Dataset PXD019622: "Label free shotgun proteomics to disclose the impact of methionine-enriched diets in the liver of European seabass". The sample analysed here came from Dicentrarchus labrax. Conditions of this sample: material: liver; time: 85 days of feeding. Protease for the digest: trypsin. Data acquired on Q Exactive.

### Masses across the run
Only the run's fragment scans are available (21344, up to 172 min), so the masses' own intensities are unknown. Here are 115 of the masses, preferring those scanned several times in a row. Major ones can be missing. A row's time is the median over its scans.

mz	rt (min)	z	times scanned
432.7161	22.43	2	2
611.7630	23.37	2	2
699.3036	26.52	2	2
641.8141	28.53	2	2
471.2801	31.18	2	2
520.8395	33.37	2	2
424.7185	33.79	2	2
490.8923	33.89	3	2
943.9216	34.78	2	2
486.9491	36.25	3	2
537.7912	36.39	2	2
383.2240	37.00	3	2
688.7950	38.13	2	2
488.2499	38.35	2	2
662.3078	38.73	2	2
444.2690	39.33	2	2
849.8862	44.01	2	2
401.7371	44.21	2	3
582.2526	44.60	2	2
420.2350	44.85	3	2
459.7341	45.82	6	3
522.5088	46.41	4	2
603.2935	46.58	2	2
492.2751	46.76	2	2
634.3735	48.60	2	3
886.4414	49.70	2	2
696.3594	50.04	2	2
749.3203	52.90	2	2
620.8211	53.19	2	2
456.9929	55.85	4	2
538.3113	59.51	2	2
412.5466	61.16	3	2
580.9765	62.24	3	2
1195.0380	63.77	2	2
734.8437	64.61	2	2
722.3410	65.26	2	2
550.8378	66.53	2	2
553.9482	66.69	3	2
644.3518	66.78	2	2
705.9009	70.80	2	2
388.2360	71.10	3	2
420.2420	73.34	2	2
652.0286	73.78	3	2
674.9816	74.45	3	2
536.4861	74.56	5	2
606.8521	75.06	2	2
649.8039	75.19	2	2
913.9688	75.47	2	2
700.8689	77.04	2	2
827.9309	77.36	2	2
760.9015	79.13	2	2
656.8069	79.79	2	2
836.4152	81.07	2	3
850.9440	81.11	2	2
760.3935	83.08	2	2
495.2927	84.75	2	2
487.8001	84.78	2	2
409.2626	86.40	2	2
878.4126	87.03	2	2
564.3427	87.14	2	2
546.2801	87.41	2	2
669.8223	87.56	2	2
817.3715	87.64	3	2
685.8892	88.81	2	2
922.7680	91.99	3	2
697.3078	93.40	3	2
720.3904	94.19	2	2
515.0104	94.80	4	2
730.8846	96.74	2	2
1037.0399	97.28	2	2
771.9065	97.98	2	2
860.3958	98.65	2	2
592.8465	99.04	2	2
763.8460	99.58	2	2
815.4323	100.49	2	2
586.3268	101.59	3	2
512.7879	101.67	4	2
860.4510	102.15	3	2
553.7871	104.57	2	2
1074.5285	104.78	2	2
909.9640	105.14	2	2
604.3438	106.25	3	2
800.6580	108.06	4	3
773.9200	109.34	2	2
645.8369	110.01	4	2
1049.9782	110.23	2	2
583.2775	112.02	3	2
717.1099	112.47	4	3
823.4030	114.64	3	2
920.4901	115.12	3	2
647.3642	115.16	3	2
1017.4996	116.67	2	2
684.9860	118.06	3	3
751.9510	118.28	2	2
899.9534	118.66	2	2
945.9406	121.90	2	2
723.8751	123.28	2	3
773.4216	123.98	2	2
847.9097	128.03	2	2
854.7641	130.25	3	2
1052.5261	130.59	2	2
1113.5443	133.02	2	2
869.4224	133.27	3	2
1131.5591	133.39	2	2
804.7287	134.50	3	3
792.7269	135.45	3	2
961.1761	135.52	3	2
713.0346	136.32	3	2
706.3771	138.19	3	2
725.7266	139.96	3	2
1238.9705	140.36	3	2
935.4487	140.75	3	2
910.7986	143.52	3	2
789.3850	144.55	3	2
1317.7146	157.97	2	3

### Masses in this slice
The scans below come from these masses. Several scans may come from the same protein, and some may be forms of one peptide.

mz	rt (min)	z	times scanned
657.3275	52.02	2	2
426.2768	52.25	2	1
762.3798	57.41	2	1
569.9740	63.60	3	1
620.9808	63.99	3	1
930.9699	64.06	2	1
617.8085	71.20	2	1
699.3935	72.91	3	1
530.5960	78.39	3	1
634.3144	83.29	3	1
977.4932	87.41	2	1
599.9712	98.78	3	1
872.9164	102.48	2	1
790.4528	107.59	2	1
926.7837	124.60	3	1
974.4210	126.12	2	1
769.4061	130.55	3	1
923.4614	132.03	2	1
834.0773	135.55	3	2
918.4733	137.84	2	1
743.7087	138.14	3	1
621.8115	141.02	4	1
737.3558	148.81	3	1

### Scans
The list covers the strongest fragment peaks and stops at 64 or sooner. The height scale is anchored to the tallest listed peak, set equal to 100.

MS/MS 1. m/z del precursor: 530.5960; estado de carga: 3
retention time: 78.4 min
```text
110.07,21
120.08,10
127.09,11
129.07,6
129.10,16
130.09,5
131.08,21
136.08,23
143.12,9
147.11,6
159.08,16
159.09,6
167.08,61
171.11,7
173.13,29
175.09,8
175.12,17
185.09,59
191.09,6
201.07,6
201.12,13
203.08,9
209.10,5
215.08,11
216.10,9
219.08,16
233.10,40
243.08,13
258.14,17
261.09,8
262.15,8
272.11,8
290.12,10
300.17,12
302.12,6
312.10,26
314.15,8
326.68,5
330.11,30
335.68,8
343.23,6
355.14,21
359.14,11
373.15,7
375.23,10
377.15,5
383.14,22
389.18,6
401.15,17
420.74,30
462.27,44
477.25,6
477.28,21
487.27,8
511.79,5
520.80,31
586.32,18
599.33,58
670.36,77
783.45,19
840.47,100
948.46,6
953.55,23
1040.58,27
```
Fragment matches:
175.12,y1 +R
262.15,y2 +S
375.23,y3 +L
462.27,y4 +S
599.33,y5 +H
300.17,y5(2+)
670.36,y6 +A
335.68,y6(2+)
783.45,y7 +L
840.47,y8 +G
420.74,y8(2+)
953.55,y9 +L
477.28,y9(2+)
1040.58,y10 +S
520.80,y10(2+)
586.32,y11(2+) +M
261.09,b2 +EM
326.68,y6-18(2+)
511.79,y10-18(2+)
243.08,b2-18
330.11,b3-18
401.15,b4-18
233.10,a2
131.08,internal SA-28
143.12,internal LG-28
159.08,internal SA
171.11,internal LG
173.13,internal SL-28
175.09,internal AM-28
191.09,internal MS-28
201.07,internal MS-18
201.12,internal SL
203.08,internal AM
209.10,internal AH
219.08,internal MS
258.14,internal SLG
272.11,internal MSA-18
290.12,internal MSA
377.15,internal SAMS
389.18,internal MSLG
110.07,Imm-H
Match: EMSAMSLGLAHSLSR
Assignment confidence: 99%
Protein: Nucleolar protein 58 (nop58, A0A8C4H7H3)

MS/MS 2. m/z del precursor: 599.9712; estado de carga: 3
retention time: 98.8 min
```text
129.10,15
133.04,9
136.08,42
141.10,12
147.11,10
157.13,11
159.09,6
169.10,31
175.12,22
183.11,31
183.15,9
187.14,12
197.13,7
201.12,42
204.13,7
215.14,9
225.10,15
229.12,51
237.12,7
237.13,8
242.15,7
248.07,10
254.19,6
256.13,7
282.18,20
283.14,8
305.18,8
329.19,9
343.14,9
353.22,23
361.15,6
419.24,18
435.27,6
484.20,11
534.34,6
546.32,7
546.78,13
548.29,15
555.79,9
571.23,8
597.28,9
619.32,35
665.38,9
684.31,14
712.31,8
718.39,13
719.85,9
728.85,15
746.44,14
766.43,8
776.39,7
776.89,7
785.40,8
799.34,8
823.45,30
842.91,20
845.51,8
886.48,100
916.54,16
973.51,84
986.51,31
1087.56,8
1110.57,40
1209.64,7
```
Fragment matches:
175.12,y1 +R
419.24,y3 +LM
548.29,y4 +E
619.32,y5 +A
718.39,y6 +V
886.48,y8 +PA
973.51,y9 +S
1110.57,y10 +H
555.79,y10(2+)
1209.64,y11 +V
728.85,y13(2+) +SC(cam)
785.40,y14(2+) +L
842.91,y15(2+) +D
229.12,b2 +LD
546.78,y10-18(2+)
719.85,y13-18(2+)
776.39,y14-18(2+)
201.12,a2
141.10,internal PA-28
169.10,internal PA
225.10,internal HS
237.13,internal VH
242.15,internal AVA
248.07,internal SC(cam)
256.13,internal SPA
343.14,internal LSC(cam)-18
361.15,internal LSC(cam)
484.20,internal SC(cam)VH
133.04,Imm-C(cam)
776.89,y14-18(2+) iso1
Match: LDLSC(cam)VHSPAVAELMR
Assignment confidence: 99%
Protein: Nucleolar protein 58 (nop58, A0A8C4H7H3)
Likely interfering peptide: LTYGTMVFIR (2+), giving b2 215.14, y3 435.27, y4 534.34, y5 665.38, y6 766.43, y7 823.45, y8 986.51, y9 1087.56

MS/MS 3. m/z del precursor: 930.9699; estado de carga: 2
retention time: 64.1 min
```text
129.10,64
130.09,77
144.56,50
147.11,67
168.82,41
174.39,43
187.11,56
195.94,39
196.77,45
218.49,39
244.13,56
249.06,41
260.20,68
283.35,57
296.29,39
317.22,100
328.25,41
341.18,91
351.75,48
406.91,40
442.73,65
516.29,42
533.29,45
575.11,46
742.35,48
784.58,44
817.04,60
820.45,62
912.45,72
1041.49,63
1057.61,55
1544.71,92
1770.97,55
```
Fragment matches:
147.11,y1 +K
260.20,y2 +L
317.22,y3 +G
533.29,y5 +SE
820.45,y8 +SLS
742.35,b7
912.45,b9 +AV
1041.49,b10 +E
1544.71,b15
129.10,y1-18
130.09,y1-17
187.11,a2
244.13,a3
Match: DVGRGQEAVESLSSEGLK
Assignment confidence: 90%
Protein: carbonyl reductase (NADPH) (cbr1, A0A1L2DSA5)

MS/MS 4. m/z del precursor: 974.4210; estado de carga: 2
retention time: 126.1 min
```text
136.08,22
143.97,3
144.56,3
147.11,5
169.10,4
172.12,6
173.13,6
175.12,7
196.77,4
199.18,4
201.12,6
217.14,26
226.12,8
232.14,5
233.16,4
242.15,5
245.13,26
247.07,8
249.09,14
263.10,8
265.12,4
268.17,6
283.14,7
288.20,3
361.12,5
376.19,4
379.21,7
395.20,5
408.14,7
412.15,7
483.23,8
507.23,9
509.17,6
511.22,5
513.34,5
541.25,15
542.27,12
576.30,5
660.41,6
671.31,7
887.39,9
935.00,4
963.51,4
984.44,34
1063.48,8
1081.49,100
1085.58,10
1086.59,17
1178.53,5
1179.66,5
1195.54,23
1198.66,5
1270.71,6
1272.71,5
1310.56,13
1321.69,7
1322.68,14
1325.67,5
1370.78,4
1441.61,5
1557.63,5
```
Fragment matches:
175.12,y1 +R
232.14,y2 +G
379.21,y3 +F
542.27,y4 +Y
671.31,y5 +E
887.39,y7 +SE
984.44,y8 +P
1081.49,y9 +P
541.25,y9(2+)
1195.54,y10 +N
1310.56,y11 +D
1441.61,y12 +M
245.13,b2 +ML
507.23,b4 +FD
1063.48,y9-18
217.14,a2
247.07,internal DM
263.10,internal FD
361.12,internal MDN
376.19,internal LFD
509.17,internal FDMD
136.08,Imm-Y
Match: MLFDMDNPPSEEYFGR
Assignment confidence: 99%
Protein: LIM domain containing preferred translocation partner in lipoma (lpp, A0A8C4HKB3)

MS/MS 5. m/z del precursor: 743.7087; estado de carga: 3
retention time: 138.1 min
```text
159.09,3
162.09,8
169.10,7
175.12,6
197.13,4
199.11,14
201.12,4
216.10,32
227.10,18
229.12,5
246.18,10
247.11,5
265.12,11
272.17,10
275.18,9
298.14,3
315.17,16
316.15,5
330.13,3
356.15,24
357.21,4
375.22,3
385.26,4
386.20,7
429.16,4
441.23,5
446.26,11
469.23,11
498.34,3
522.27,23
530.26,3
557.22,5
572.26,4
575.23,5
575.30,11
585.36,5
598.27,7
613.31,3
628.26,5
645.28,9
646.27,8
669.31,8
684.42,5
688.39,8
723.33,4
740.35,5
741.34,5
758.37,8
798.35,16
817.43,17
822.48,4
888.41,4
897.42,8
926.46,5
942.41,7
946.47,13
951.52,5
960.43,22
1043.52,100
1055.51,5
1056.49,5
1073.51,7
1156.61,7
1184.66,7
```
Fragment matches:
246.18,y2 +VK
375.22,y3 +E
446.26,y4 +A
575.30,y5 +E
688.39,y6 +I
817.43,y7 +E
946.47,y8 +E
1043.52,y9 +P
522.27,y9(2+)
1156.61,y10 +L
216.10,b2 +TN
315.17,b3 +V
386.20,b4 +A
530.26,b6 +GS
645.28,b7 +D
758.37,b8 +L
960.43,b10 +SD
1073.51,b11 +L
357.21,y3-18
298.14,b3-17
628.26,b7-17
740.35,b8-18
741.34,b8-17
942.41,b10-18
1055.51,b11-18
1056.49,b11-17
199.11,internal PE-28
201.12,internal LS
227.10,internal PE
229.12,internal DL
316.15,internal SDL
330.13,internal EAE
356.15,internal PEE
469.23,internal LPEE
598.27,internal PEEIE
669.31,internal PEEIEA
Match: TNVAGSDLSDLLPEEIEAEVK
Assignment confidence: 99%
Protein: Nucleolar protein 58 (nop58, A0A8C4H7H3)

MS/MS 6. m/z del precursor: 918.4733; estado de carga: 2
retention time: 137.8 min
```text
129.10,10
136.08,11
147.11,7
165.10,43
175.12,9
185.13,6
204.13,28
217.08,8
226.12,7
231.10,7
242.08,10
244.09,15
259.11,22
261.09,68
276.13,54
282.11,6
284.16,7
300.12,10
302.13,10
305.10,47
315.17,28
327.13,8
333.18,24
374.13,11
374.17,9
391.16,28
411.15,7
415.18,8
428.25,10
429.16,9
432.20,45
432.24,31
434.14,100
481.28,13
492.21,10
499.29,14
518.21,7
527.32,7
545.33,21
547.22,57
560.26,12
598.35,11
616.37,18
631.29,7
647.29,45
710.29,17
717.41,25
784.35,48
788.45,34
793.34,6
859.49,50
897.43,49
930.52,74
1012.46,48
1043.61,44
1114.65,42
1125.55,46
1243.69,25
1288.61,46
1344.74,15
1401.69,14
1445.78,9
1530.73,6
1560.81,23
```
Fragment matches:
147.11,y1 +K
204.13,y2 +G
333.18,y3 +E
432.24,y4 +V
545.33,y5 +L
616.37,y6 +A
717.41,y7 +T
788.45,y8 +A
859.49,y9 +A
930.52,y10 +A
1043.61,y11 +L
1114.65,y12 +A
1243.69,y13 +E
1344.74,y14 +T
1445.78,y15 +T
1560.81,y16 +D
276.13,b2 +FQ
391.16,b3 +D
492.21,b4 +T
793.34,b7 +TEA
129.10,y1-18
315.17,y3-18
527.32,y5-18
598.35,y6-18
259.11,b2-17
374.13,b3-17
185.13,internal AL
217.08,internal DT
231.10,internal TE
244.09,internal QD
302.13,internal TEA
Match: FQDTTEALAAATALVEGK
Assignment confidence: 99%
Protein: Nucleolar protein 58 (nop58, A0A8C4H7H3)

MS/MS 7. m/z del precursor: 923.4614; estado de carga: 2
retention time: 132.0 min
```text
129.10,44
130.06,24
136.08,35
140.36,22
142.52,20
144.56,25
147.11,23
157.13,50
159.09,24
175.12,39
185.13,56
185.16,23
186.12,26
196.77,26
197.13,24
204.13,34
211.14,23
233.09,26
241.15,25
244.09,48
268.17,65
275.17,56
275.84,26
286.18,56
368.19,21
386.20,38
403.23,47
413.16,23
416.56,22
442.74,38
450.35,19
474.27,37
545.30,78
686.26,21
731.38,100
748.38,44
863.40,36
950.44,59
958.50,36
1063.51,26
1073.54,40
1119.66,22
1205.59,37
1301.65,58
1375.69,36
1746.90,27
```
Fragment matches:
147.11,y1 +K
204.13,y2 +G
275.17,y3 +A
403.23,y4 +Q
474.27,y5 +A
545.30,y6 +A
731.38,y7 +W
958.50,y9 +NI
1073.54,y10 +D
1301.65,y12 +DL
185.13,b2 +AL
286.18,b3 +T
129.10,y1-18
186.12,y2-18
386.20,y4-17
268.17,b3-18
157.13,a2
233.09,internal TM
244.09,internal QD
159.09,Imm-W
Match: ALTMQDLDNIWAAQAGK
Assignment confidence: 99%
Protein: ubiquitinyl hydrolase 1 (usp9, A0A8C4GNU2)

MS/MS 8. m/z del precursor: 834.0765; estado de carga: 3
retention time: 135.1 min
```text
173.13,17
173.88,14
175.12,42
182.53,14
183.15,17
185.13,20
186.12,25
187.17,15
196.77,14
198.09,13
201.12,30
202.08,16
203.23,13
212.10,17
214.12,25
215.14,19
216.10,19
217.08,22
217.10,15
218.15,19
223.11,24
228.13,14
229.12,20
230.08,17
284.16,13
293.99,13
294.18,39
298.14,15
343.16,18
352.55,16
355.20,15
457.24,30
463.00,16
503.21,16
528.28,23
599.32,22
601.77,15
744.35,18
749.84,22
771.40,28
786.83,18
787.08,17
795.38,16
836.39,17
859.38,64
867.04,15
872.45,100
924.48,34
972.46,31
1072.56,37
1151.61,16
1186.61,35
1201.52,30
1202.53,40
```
Fragment matches:
294.18,y2 +FK
457.24,y3 +Y
528.28,y4 +A
599.32,y5 +A
771.40,y7 +TA
872.45,y8 +T
1072.56,y10 +SI
1186.61,y11 +N
503.21,b4
744.35,b6 +QL
859.38,b7 +D
972.46,b8 +I
1201.52,b10 +ND
795.38,b7-64
749.84,b13-17(2+)
214.12,internal AAA
343.16,internal DIN
1202.53,b10 iso1
Match: AM(ox)FHQLDINDLNSITTAAAYFK
Assignment confidence: 99%
Protein: carbonyl reductase (NADPH) (cbr1, A0A1L2DSA5)

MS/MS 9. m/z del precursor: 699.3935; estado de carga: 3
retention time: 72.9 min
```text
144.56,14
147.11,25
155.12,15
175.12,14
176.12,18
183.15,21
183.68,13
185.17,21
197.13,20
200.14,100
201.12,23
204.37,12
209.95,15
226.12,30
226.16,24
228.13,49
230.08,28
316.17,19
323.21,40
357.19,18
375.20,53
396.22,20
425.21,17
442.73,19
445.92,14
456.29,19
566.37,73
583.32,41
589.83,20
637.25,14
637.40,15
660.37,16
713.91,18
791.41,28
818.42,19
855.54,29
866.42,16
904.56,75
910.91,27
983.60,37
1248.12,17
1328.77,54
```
Fragment matches:
147.11,y1 +K
566.37,y5
637.40,y6 +A
904.56,y9 +PVA
1328.77,y13
228.13,b2 +NL
375.20,b3 +F
226.16,y2-18
357.19,b3-18
200.14,a2
316.17,internal FPA
323.21,internal PPK
425.21,internal PNNV
Match: NLFPAPQPNNVPVAAPPKPK
Assignment confidence: 90%
Protein: NAD(P) transhydrogenase, mitochondrial (nnt, A0A8P4GE10)

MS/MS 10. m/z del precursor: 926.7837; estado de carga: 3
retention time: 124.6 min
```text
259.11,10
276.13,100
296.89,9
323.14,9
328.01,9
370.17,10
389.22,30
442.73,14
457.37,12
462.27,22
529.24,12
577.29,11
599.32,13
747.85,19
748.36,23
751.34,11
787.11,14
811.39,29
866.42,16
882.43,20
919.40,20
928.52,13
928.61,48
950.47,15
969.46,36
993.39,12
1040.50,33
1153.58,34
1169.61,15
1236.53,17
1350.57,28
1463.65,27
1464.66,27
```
Fragment matches:
462.27,y4
577.29,y5 +D
811.39,y7 +SF
882.43,y8 +A
969.46,y9 +S
1040.50,y10 +A
1153.58,y11 +L
529.24,b5
370.17,internal PGTN
Match: WSPTGPGTNNPSANLMLASASFDSTVR
Assignment confidence: 90%
Protein: TBL1X/Y related 1 (tbl1xr1a, A0A8C4E4K5)

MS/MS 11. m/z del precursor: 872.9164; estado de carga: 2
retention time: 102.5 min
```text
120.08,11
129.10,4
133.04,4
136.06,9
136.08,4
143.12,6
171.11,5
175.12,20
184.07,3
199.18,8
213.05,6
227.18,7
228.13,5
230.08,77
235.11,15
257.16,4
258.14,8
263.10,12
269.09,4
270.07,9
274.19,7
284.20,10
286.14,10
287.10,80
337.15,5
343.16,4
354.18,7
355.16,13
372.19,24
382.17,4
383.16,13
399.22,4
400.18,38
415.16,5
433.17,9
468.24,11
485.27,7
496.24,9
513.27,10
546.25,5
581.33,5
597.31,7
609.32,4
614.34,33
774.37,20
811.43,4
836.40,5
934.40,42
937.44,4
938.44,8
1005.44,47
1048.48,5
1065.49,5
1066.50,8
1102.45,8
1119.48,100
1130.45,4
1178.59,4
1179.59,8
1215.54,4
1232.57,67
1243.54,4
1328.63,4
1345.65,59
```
Fragment matches:
175.12,y1 +R
274.19,y2 +V
614.34,y5 +PGW
774.37,y6 +C(cam)
934.40,y7 +C(cam)
1005.44,y8 +A
1119.48,y9 +N
1232.57,y10 +L
1345.65,y11 +L
230.08,b2 +ND
287.10,b3 +G
400.18,b4 +I
513.27,b5 +L
811.43,b8 +LNA
257.16,y2-17
597.31,y5-17
1102.45,y9-17
1215.54,y10-17
1328.63,y11-17
213.05,b2-17
269.09,b3-18
270.07,b3-17
382.17,b4-18
383.16,b4-17
496.24,b5-17
609.32,b6-17
372.19,a4
485.27,a5
143.12,internal GI-28
171.11,internal GI
199.18,internal IL-28
227.18,internal IL
228.13,internal LN
284.20,internal GIL
286.14,internal DGI
399.22,internal DGIL
133.04,Imm-C(cam)
Match: NDGILLNAC(cam)C(cam)PGWVR
Assignment confidence: 99%
Protein: carbonyl reductase (NADPH) (cbr1, A0A1L2DSA5)

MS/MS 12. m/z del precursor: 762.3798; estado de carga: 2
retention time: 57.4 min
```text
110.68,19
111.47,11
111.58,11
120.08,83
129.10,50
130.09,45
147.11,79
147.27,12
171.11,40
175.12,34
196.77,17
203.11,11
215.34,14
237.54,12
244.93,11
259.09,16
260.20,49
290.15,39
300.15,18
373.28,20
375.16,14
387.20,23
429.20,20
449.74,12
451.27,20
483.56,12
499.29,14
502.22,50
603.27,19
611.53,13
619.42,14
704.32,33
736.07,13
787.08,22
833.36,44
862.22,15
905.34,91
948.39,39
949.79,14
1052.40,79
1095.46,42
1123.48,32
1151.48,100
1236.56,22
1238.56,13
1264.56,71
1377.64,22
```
Fragment matches: nothing assigned
Match: no peptide assigned
Several fragments fit a peptide of similar m/z: LGEEFDETTPDDR (2+), giving b2 171.11, y1 175.12, y2 290.15, b3 300.15, b4 429.20, y4 502.22, y5 603.27, y6 704.32, y7 833.36, y8 948.39, y9 1095.46

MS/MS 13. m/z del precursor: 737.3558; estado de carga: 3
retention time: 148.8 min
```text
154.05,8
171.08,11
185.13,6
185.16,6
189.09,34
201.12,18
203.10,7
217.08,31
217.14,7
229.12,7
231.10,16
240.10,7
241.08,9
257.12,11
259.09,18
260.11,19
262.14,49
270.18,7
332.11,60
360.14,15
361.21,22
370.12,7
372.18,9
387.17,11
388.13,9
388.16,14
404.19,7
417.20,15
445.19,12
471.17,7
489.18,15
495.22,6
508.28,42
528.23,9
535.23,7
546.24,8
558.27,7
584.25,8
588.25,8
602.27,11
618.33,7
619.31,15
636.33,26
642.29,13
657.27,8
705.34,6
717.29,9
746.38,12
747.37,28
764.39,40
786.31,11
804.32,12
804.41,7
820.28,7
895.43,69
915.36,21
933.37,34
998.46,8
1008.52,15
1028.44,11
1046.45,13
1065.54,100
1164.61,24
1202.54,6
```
Fragment matches:
262.14,y2 +DK
361.21,y3 +V
508.28,y4 +F
636.33,y5 +Q
764.39,y6 +Q
895.43,y7 +M
1008.52,y8 +L
1065.54,y9 +G
1164.61,y10 +V
217.08,b2 +SE
332.11,b3 +D
445.19,b4 +I
546.24,b5 +T
804.32,b7 +EE
933.37,b8 +E
1046.45,b9 +L
1202.54,b11 +VG
618.33,y5-18
619.31,y5-17
746.38,y6-18
747.37,y6-17
528.23,b5-18
657.27,b6-18
786.31,b7-18
915.36,b8-18
1028.44,b9-18
189.09,a2
417.20,a4
201.12,internal DI-28
203.10,internal TE-28
229.12,internal DI
231.10,internal TE
241.08,internal EE-18
257.12,internal QQ
259.09,internal EE
260.11,internal MQ
270.18,internal LVG
360.14,internal TEE
370.12,internal EEE-18
372.18,internal EEL
388.13,internal EEE
388.16,internal MQQ
404.19,internal QQF
489.18,internal TEEE
535.23,internal MQQF
Match: SEDITEEELVGLMQQFVDK
Assignment confidence: 99%
Protein: carbonyl reductase (NADPH) (cbr1, A0A1L2DSA5)

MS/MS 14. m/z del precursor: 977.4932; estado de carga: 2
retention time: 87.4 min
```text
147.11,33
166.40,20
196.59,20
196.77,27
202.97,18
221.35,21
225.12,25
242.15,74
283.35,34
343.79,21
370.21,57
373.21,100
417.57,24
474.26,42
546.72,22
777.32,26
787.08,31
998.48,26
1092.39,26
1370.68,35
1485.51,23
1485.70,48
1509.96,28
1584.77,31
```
Fragment matches:
147.11,y1 +K
373.21,y3 +PE
474.26,y4 +T
1370.68,y11
1485.70,y12 +D
1584.77,y13 +V
242.15,b2 +LQ
370.21,b3 +Q
225.12,b2-17
Match: LQQVDSLYKEFETPEK
Assignment confidence: 90%
Protein: Nucleolar protein 58 (nop58, A0A8C4H7H3)

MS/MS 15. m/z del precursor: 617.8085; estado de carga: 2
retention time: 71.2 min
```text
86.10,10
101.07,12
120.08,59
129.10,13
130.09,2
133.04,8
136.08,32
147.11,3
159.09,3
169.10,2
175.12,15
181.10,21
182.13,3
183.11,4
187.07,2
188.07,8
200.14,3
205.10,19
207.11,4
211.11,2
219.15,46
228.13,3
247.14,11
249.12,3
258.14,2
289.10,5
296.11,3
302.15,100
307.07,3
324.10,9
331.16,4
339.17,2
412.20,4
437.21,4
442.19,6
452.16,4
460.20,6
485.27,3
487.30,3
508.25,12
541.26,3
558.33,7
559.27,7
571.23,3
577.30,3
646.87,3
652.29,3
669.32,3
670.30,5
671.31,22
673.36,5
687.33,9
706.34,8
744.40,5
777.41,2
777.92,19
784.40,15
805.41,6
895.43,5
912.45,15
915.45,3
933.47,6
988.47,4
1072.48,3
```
Fragment matches:
205.10,y1 +W
302.15,y2 +P
988.47,y8
247.14,b2 +FV
577.30,b5 +SDK
706.34,b6 +E
805.41,b7 +V
933.47,b8 +Q
412.20,y3-18
915.45,b8-18
219.15,a2
777.41,a7
258.14,internal KE
331.16,internal SDK
460.20,internal SDKE
485.27,internal KEVQ
101.07,Imm-Q
120.08,Imm-F
159.09,Imm-W
Match: FVSDKEVQPW
Assignment confidence: 99%
Protein: carbonyl reductase (NADPH) (cbr1, A0A1L2DSA5)
Likely interfering peptide: VQLRPTVRPASSFDPAADAQALR (4+), giving y1 175.12, b2 228.13, y4 487.30, y5 558.33, y6 673.36, y7 744.40

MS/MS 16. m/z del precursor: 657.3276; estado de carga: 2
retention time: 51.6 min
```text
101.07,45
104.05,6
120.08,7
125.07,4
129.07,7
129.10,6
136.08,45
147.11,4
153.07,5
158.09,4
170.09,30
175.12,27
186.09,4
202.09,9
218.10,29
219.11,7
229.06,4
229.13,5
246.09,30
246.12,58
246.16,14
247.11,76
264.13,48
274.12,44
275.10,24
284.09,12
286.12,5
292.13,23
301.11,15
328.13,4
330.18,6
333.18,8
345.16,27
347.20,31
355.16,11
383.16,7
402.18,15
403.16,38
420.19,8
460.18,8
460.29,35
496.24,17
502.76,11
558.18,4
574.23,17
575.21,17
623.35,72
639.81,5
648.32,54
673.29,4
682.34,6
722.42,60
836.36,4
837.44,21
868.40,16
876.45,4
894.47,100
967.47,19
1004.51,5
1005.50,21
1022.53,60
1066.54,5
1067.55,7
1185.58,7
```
Fragment matches:
175.12,y1 +R
246.16,y2 +A
347.20,y3 +T
460.29,y4 +L
623.35,y5 +Y
722.42,y6 +V
837.44,y7 +D
894.47,y8 +G
1022.53,y9 +Q
1185.58,y10 +Y
292.13,b2 +QY
420.19,b3 +Q
158.09,y1-17
229.13,y2-17
330.18,y3-17
876.45,y8-18
1004.51,y9-18
1005.50,y9-17
502.76,y9-18(2+)
274.12,b2-18
275.10,b2-17
402.18,b3-18
403.16,b3-17
460.18,b4-17
574.23,b5-18
575.21,b5-17
673.29,b6-18
836.36,b7-18
101.07,a1
264.13,a2
648.32,p-18(2+)
186.09,internal QG
301.11,internal QGD
136.08,Imm-Y
Match: QYQGDVYLTAR
Assignment confidence: 99%
Protein: carbonyl reductase (NADPH) (cbr1, A0A1L2DSA5)

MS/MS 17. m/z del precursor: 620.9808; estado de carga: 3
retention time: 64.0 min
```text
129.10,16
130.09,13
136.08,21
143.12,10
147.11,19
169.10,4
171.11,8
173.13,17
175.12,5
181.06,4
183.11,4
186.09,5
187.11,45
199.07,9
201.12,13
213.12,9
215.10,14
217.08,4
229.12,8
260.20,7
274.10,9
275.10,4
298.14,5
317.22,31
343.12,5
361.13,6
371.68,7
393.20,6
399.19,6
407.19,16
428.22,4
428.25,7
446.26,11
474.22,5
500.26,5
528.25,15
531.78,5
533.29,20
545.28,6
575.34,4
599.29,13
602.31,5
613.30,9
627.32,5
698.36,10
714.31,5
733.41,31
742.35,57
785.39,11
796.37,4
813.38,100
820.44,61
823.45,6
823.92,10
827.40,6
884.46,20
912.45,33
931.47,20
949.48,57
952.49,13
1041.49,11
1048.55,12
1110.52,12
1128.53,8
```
Same neutral mass as scan 3, at another charge and at about the same time. The peaks in common include scan 3's b7, b9, b10, y1, y2, y3, y5 and y8.
Fragment matches:
147.11,y1 +K
260.20,y2 +L
317.22,y3 +G
446.26,y4 +E
533.29,y5 +S
733.41,y7 +LS
820.44,y8 +S
949.48,y9 +E
1048.55,y10 +V
823.92,y16(2+)
215.10,b2 +DV
428.22,b4 +GR
613.30,b6 +GQ
742.35,b7 +E
371.68,b7(2+)
813.38,b8 +A
407.19,b8(2+)
912.45,b9 +V
1041.49,b10 +E
1128.53,b11 +S
129.10,y1-18
130.09,y1-17
428.25,y4-18
602.31,y6-18
931.47,y9-18
1110.52,b11-18
187.11,a2
785.39,a8
884.46,a9
143.12,internal AV-28
171.11,internal AV
173.13,internal SL-28
183.11,internal SL-18
186.09,internal GQ
199.07,internal ES-18
201.12,internal SL
217.08,internal ES
229.12,internal VE
274.10,internal SEG
361.13,internal SSEG
Match: DVGRGQEAVESLSSEGLK
Assignment confidence: 99%
Protein: carbonyl reductase (NADPH) (cbr1, A0A1L2DSA5)

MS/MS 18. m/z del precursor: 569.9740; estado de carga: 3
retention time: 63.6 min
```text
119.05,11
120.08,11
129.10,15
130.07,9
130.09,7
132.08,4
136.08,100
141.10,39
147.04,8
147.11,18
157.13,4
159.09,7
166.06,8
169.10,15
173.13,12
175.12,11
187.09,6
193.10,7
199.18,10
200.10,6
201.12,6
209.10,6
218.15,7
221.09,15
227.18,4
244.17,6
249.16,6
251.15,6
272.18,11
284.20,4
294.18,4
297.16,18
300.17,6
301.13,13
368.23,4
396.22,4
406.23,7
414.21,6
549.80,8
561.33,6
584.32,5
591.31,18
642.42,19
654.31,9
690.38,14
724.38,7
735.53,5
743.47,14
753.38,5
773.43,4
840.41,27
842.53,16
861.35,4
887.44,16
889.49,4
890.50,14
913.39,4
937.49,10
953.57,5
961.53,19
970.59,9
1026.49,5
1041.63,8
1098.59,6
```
Fragment matches:
147.11,y1 +K
218.15,y2 +A
406.23,y4 +TS
591.31,y6 +GQ
690.38,y7 +V
890.50,y9 +SL
961.53,y10 +A
1098.59,y11 +H
549.80,y11(2+)
221.09,b2 +YG
129.10,y1-18
130.09,y1-17
201.12,y2-17
887.44,b8-18
193.10,a2
284.20,internal GLI
414.21,internal IYH
136.08,Imm-Y
Match: YGLIYHASLVGQTSAK
Assignment confidence: 99%
Protein: Nucleolar protein 58 (nop58, A0A8C4H7H3)

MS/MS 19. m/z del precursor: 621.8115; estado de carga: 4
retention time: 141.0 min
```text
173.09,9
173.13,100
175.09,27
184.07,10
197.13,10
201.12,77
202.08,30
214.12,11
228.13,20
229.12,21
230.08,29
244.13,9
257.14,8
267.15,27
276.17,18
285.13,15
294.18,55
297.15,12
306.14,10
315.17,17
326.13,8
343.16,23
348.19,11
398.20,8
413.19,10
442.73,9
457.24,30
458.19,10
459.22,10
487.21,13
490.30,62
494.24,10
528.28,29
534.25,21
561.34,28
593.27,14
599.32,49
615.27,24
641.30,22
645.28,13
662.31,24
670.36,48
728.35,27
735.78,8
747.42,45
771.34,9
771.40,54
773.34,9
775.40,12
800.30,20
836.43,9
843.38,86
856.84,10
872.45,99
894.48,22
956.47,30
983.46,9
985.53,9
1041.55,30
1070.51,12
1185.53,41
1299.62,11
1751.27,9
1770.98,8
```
Compared with scan 8, the neutral mass is about 15.99 Da lighter. The peaks in common include that scan's y2, y3, y4, y5, y7 and y8. Moved by the same mass: that scan's b4 to 487.21, b6 to 728.35, b7 to 843.38, b8 to 956.47, b10 to 1185.53.
Fragment matches:
294.18,y2 +FK
457.24,y3 +Y
528.28,y4 +A
599.32,y5 +A
670.36,y6 +A
771.40,y7 +T
872.45,y8 +T
985.53,y9 +I
487.21,b4
615.27,b5 +Q
728.35,b6 +L
843.38,b7 +D
956.47,b8 +I
1070.51,b9 +N
1185.53,b10 +D
593.27,b10(2+)
276.17,y2-18
413.19,b7-18(2+)
641.30,b11-17(2+)
175.09,a2
459.22,a4
173.09,internal TA
184.07,internal NS-18
202.08,internal NS
214.12,internal AAA
228.13,internal IN
229.12,internal LD
230.08,internal ND
244.13,internal TAA
257.14,internal FH-28
285.13,internal FH
297.15,internal LNS-18
306.14,internal AAY
315.17,internal LNS
343.16,internal DIN
458.19,internal DIND
494.24,internal HQLD
Match: AMFHQLDINDLNSITTAAAYFK
Assignment confidence: 99%
Protein: carbonyl reductase (NADPH) (cbr1, A0A1L2DSA5)
Likely interfering peptide: TVFFWAPVFK (2+), giving b2 201.12, b3 348.19, y4 490.30, y5 561.34, y6 747.42, y7 894.48, y8 1041.55

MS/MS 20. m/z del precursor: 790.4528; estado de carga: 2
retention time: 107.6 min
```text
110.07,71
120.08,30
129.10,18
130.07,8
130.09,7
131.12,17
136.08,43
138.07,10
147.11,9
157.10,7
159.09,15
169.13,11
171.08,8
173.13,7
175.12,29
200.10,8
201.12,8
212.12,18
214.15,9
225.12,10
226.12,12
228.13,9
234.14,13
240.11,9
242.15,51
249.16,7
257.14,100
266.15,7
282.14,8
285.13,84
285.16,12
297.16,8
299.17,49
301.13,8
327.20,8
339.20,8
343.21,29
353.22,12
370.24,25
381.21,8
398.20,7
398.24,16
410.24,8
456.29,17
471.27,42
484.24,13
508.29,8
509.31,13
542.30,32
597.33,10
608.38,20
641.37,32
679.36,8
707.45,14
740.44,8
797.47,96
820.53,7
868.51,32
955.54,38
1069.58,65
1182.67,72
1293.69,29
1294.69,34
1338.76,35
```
Fragment matches:
175.12,y1 +R
343.21,y3 +PA
456.29,y4 +L
797.47,y7 +PLM
868.51,y8 +A
955.54,y9 +S
1069.58,y10 +N
1182.67,y11 +L
641.37,y12(2+) +V
1338.76,y13 +G
242.15,b2 +LQ
299.17,b3 +G
398.24,b4 +V
225.12,b2-17
282.14,b3-17
381.21,b4-17
214.15,a2
370.24,a4
129.10,internal GV-28
157.10,internal GV
228.13,internal LN
285.16,internal QGV
327.20,internal VLN
Match: LQGVLNSAPLMLPAR
Assignment confidence: 99%
Protein: NAD(P) transhydrogenase, mitochondrial (nnt, A0A8P4GE10)

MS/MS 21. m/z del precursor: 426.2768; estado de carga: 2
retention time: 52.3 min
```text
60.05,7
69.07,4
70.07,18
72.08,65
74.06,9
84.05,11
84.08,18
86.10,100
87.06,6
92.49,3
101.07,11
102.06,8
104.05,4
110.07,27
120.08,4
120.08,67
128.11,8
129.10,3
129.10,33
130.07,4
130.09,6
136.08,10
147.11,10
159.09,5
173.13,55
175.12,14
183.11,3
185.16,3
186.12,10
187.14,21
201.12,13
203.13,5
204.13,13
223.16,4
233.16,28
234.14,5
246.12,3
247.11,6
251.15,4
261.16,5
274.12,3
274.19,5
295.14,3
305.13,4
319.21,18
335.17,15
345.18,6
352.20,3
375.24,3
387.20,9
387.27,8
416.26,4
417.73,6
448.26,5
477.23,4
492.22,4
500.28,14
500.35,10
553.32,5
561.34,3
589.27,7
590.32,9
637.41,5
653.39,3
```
Fragment matches:
175.12,y1 +R
274.19,y2 +V
387.27,y3 +I
500.35,y4 +L
251.15,b2 +HI
352.20,b3 +T
223.16,a2
72.08,Imm-V
74.06,Imm-T
86.10,Imm-L/I
110.07,Imm-H
Match: HITLIVR
Assignment confidence: 90%
Protein: ubiquitinyl hydrolase 1 (usp9, A0A8C4GNU2)

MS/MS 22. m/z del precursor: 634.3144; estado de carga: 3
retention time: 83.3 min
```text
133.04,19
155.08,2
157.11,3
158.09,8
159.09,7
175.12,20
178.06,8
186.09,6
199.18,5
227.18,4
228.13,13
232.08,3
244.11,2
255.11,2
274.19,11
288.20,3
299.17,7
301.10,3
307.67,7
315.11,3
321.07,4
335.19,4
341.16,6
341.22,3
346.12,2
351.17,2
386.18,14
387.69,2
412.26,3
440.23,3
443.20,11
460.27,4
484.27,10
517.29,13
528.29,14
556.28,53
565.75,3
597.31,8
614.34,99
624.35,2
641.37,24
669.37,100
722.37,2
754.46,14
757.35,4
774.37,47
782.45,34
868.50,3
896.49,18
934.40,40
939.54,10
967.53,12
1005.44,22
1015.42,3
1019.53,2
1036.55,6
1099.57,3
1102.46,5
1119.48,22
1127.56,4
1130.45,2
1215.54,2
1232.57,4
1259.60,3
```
Relative to scan 11, this peptide measures about 156.10 Da heavier. Recurring here: that scan's y1, y2, y5, y6, y7, y8, y9 and y10. Moved by the same mass: scan 11's b2 to 386.18 (b3 here), b3 to 443.20 (b4 here), b4 to 556.28 (b5 here), b5 to 669.37 (b6 here), b8 to 967.53 (b9 here).
Fragment matches:
175.12,y1 +R
274.19,y2 +V
460.27,y3 +W
517.29,y4 +G
614.34,y5 +P
307.67,y5(2+)
774.37,y6 +C(cam)
387.69,y6(2+)
934.40,y7 +C(cam)
1005.44,y8 +A
1119.48,y9 +N
1232.57,y10 +L
386.18,b3 +RND
443.20,b4 +G
556.28,b5 +I
669.37,b6 +L
335.19,b6(2+)
782.45,b7 +L
896.49,b8 +N
967.53,b9 +A
484.27,b9(2+)
1127.56,b10 +C(cam)
157.11,y1-18
158.09,y1-17
597.31,y5-17
757.35,y6-17
1102.46,y9-17
1215.54,y10-17
528.29,a5
641.37,a6
754.46,a7
868.50,a8
939.54,a9
1099.57,a10
155.08,internal PG
186.09,internal NA
199.18,internal IL-28
227.18,internal IL
228.13,internal LN
232.08,internal AC(cam)
244.11,internal GW
299.17,internal LNA
315.11,internal C(cam)PG
321.07,internal C(cam)C(cam)
341.16,internal PGW
341.22,internal LLN
346.12,internal NAC(cam)
412.26,internal LLNA
440.23,internal PGWV
133.04,Imm-C(cam)
159.09,Imm-W
Match: RNDGILLNAC(cam)C(cam)PGWVR
Assignment confidence: 99%
Protein: carbonyl reductase (NADPH) (cbr1, A0A1L2DSA5)

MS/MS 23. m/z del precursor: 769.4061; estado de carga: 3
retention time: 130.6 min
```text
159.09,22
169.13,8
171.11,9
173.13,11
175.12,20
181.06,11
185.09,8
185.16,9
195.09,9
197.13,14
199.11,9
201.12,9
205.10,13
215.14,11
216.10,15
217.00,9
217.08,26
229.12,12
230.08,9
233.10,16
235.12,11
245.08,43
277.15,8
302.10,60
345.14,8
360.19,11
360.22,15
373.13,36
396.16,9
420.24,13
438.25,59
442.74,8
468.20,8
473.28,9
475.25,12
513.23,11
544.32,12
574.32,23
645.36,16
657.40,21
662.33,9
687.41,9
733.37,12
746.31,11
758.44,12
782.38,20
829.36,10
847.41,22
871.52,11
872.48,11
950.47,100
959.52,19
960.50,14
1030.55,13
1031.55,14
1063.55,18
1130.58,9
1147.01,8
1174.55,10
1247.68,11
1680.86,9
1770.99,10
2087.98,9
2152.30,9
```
Fragment matches:
438.25,y4
782.38,y8
950.47,y10 +PA
1063.55,y11 +L
1247.68,y13 +AL
245.08,b2 +DE
302.10,b3 +G
373.13,b4 +A
1130.58,b11
420.24,y4-18
217.08,a2
345.14,a4
360.19,internal PVY
473.28,internal PVYL
513.23,internal PAGATD
544.32,internal PVYLA
657.40,internal PVYLAL
Match: DEGAITPVYLALLPAGATDPHGK
Assignment confidence: 90%
Protein: carbonyl reductase (NADPH) (cbr1, A0A1L2DSA5)

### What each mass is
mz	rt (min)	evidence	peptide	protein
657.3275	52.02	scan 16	QYQGDVYLTAR	cbr1
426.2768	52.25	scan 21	HITLIVR	usp9
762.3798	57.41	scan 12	unlabelled	-
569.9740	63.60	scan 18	YGLIYHASLVGQTSAK	nop58
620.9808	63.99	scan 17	DVGRGQEAVESLSSEGLK	cbr1
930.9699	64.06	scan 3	DVGRGQEAVESLSSEGLK	cbr1
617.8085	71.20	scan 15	FVSDKEVQPW	cbr1
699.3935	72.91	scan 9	NLFPAPQPNNVPVAAPPKPK	nnt
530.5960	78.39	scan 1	EMSAMSLGLAHSLSR	nop58
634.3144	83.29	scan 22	RNDGILLNAC(cam)C(cam)PGWVR	cbr1
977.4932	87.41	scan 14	LQQVDSLYKEFETPEK	nop58
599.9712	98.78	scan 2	LDLSC(cam)VHSPAVAELMR	nop58
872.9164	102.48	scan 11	NDGILLNAC(cam)C(cam)PGWVR	cbr1
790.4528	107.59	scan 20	LQGVLNSAPLMLPAR	nnt
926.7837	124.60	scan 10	WSPTGPGTNNPSANLMLASASFDSTVR	tbl1xr1a
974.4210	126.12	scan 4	MLFDMDNPPSEEYFGR	lpp
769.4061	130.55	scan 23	DEGAITPVYLALLPAGATDPHGK	cbr1
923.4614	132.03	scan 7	ALTMQDLDNIWAAQAGK	usp9
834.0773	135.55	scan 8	AM(ox)FHQLDINDLNSITTAAAYFK	cbr1
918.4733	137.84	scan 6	FQDTTEALAAATALVEGK	nop58
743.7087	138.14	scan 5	TNVAGSDLSDLLPEEIEAEVK	nop58
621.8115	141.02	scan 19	AMFHQLDINDLNSITTAAAYFK	cbr1
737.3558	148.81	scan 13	SEDITEEELVGLMQQFVDK	cbr1

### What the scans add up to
- Scans 1, 2, 5, 6, 14 and 18: 6 peptides of Nucleolar protein 58 (nop58, A0A8C4H7H3). These scans cover residues 22-37, 50-67, 103-118, 135-149, 216-236 and 339-354 of its 540 residues.
- Scans 3, 8, 11, 13, 15, 16, 17, 19, 22 and 23: 8 peptides of carbonyl reductase (NADPH) (cbr1, A0A1L2DSA5). These scans cover residues 26-76, 158-176, 215-230 and 243-275 of its 275 residues.
- Scans 7 and 21: 2 peptides of ubiquitinyl hydrolase 1 (usp9, A0A8C4GNU2). These scans cover residues 426-442 and 887-893 of its 2605 residues.
- Scans 9 and 20: 2 peptides of NAD(P) transhydrogenase, mitochondrial (nnt, A0A8P4GE10). These scans cover residues 435-454 and 764-778 of its 1087 residues.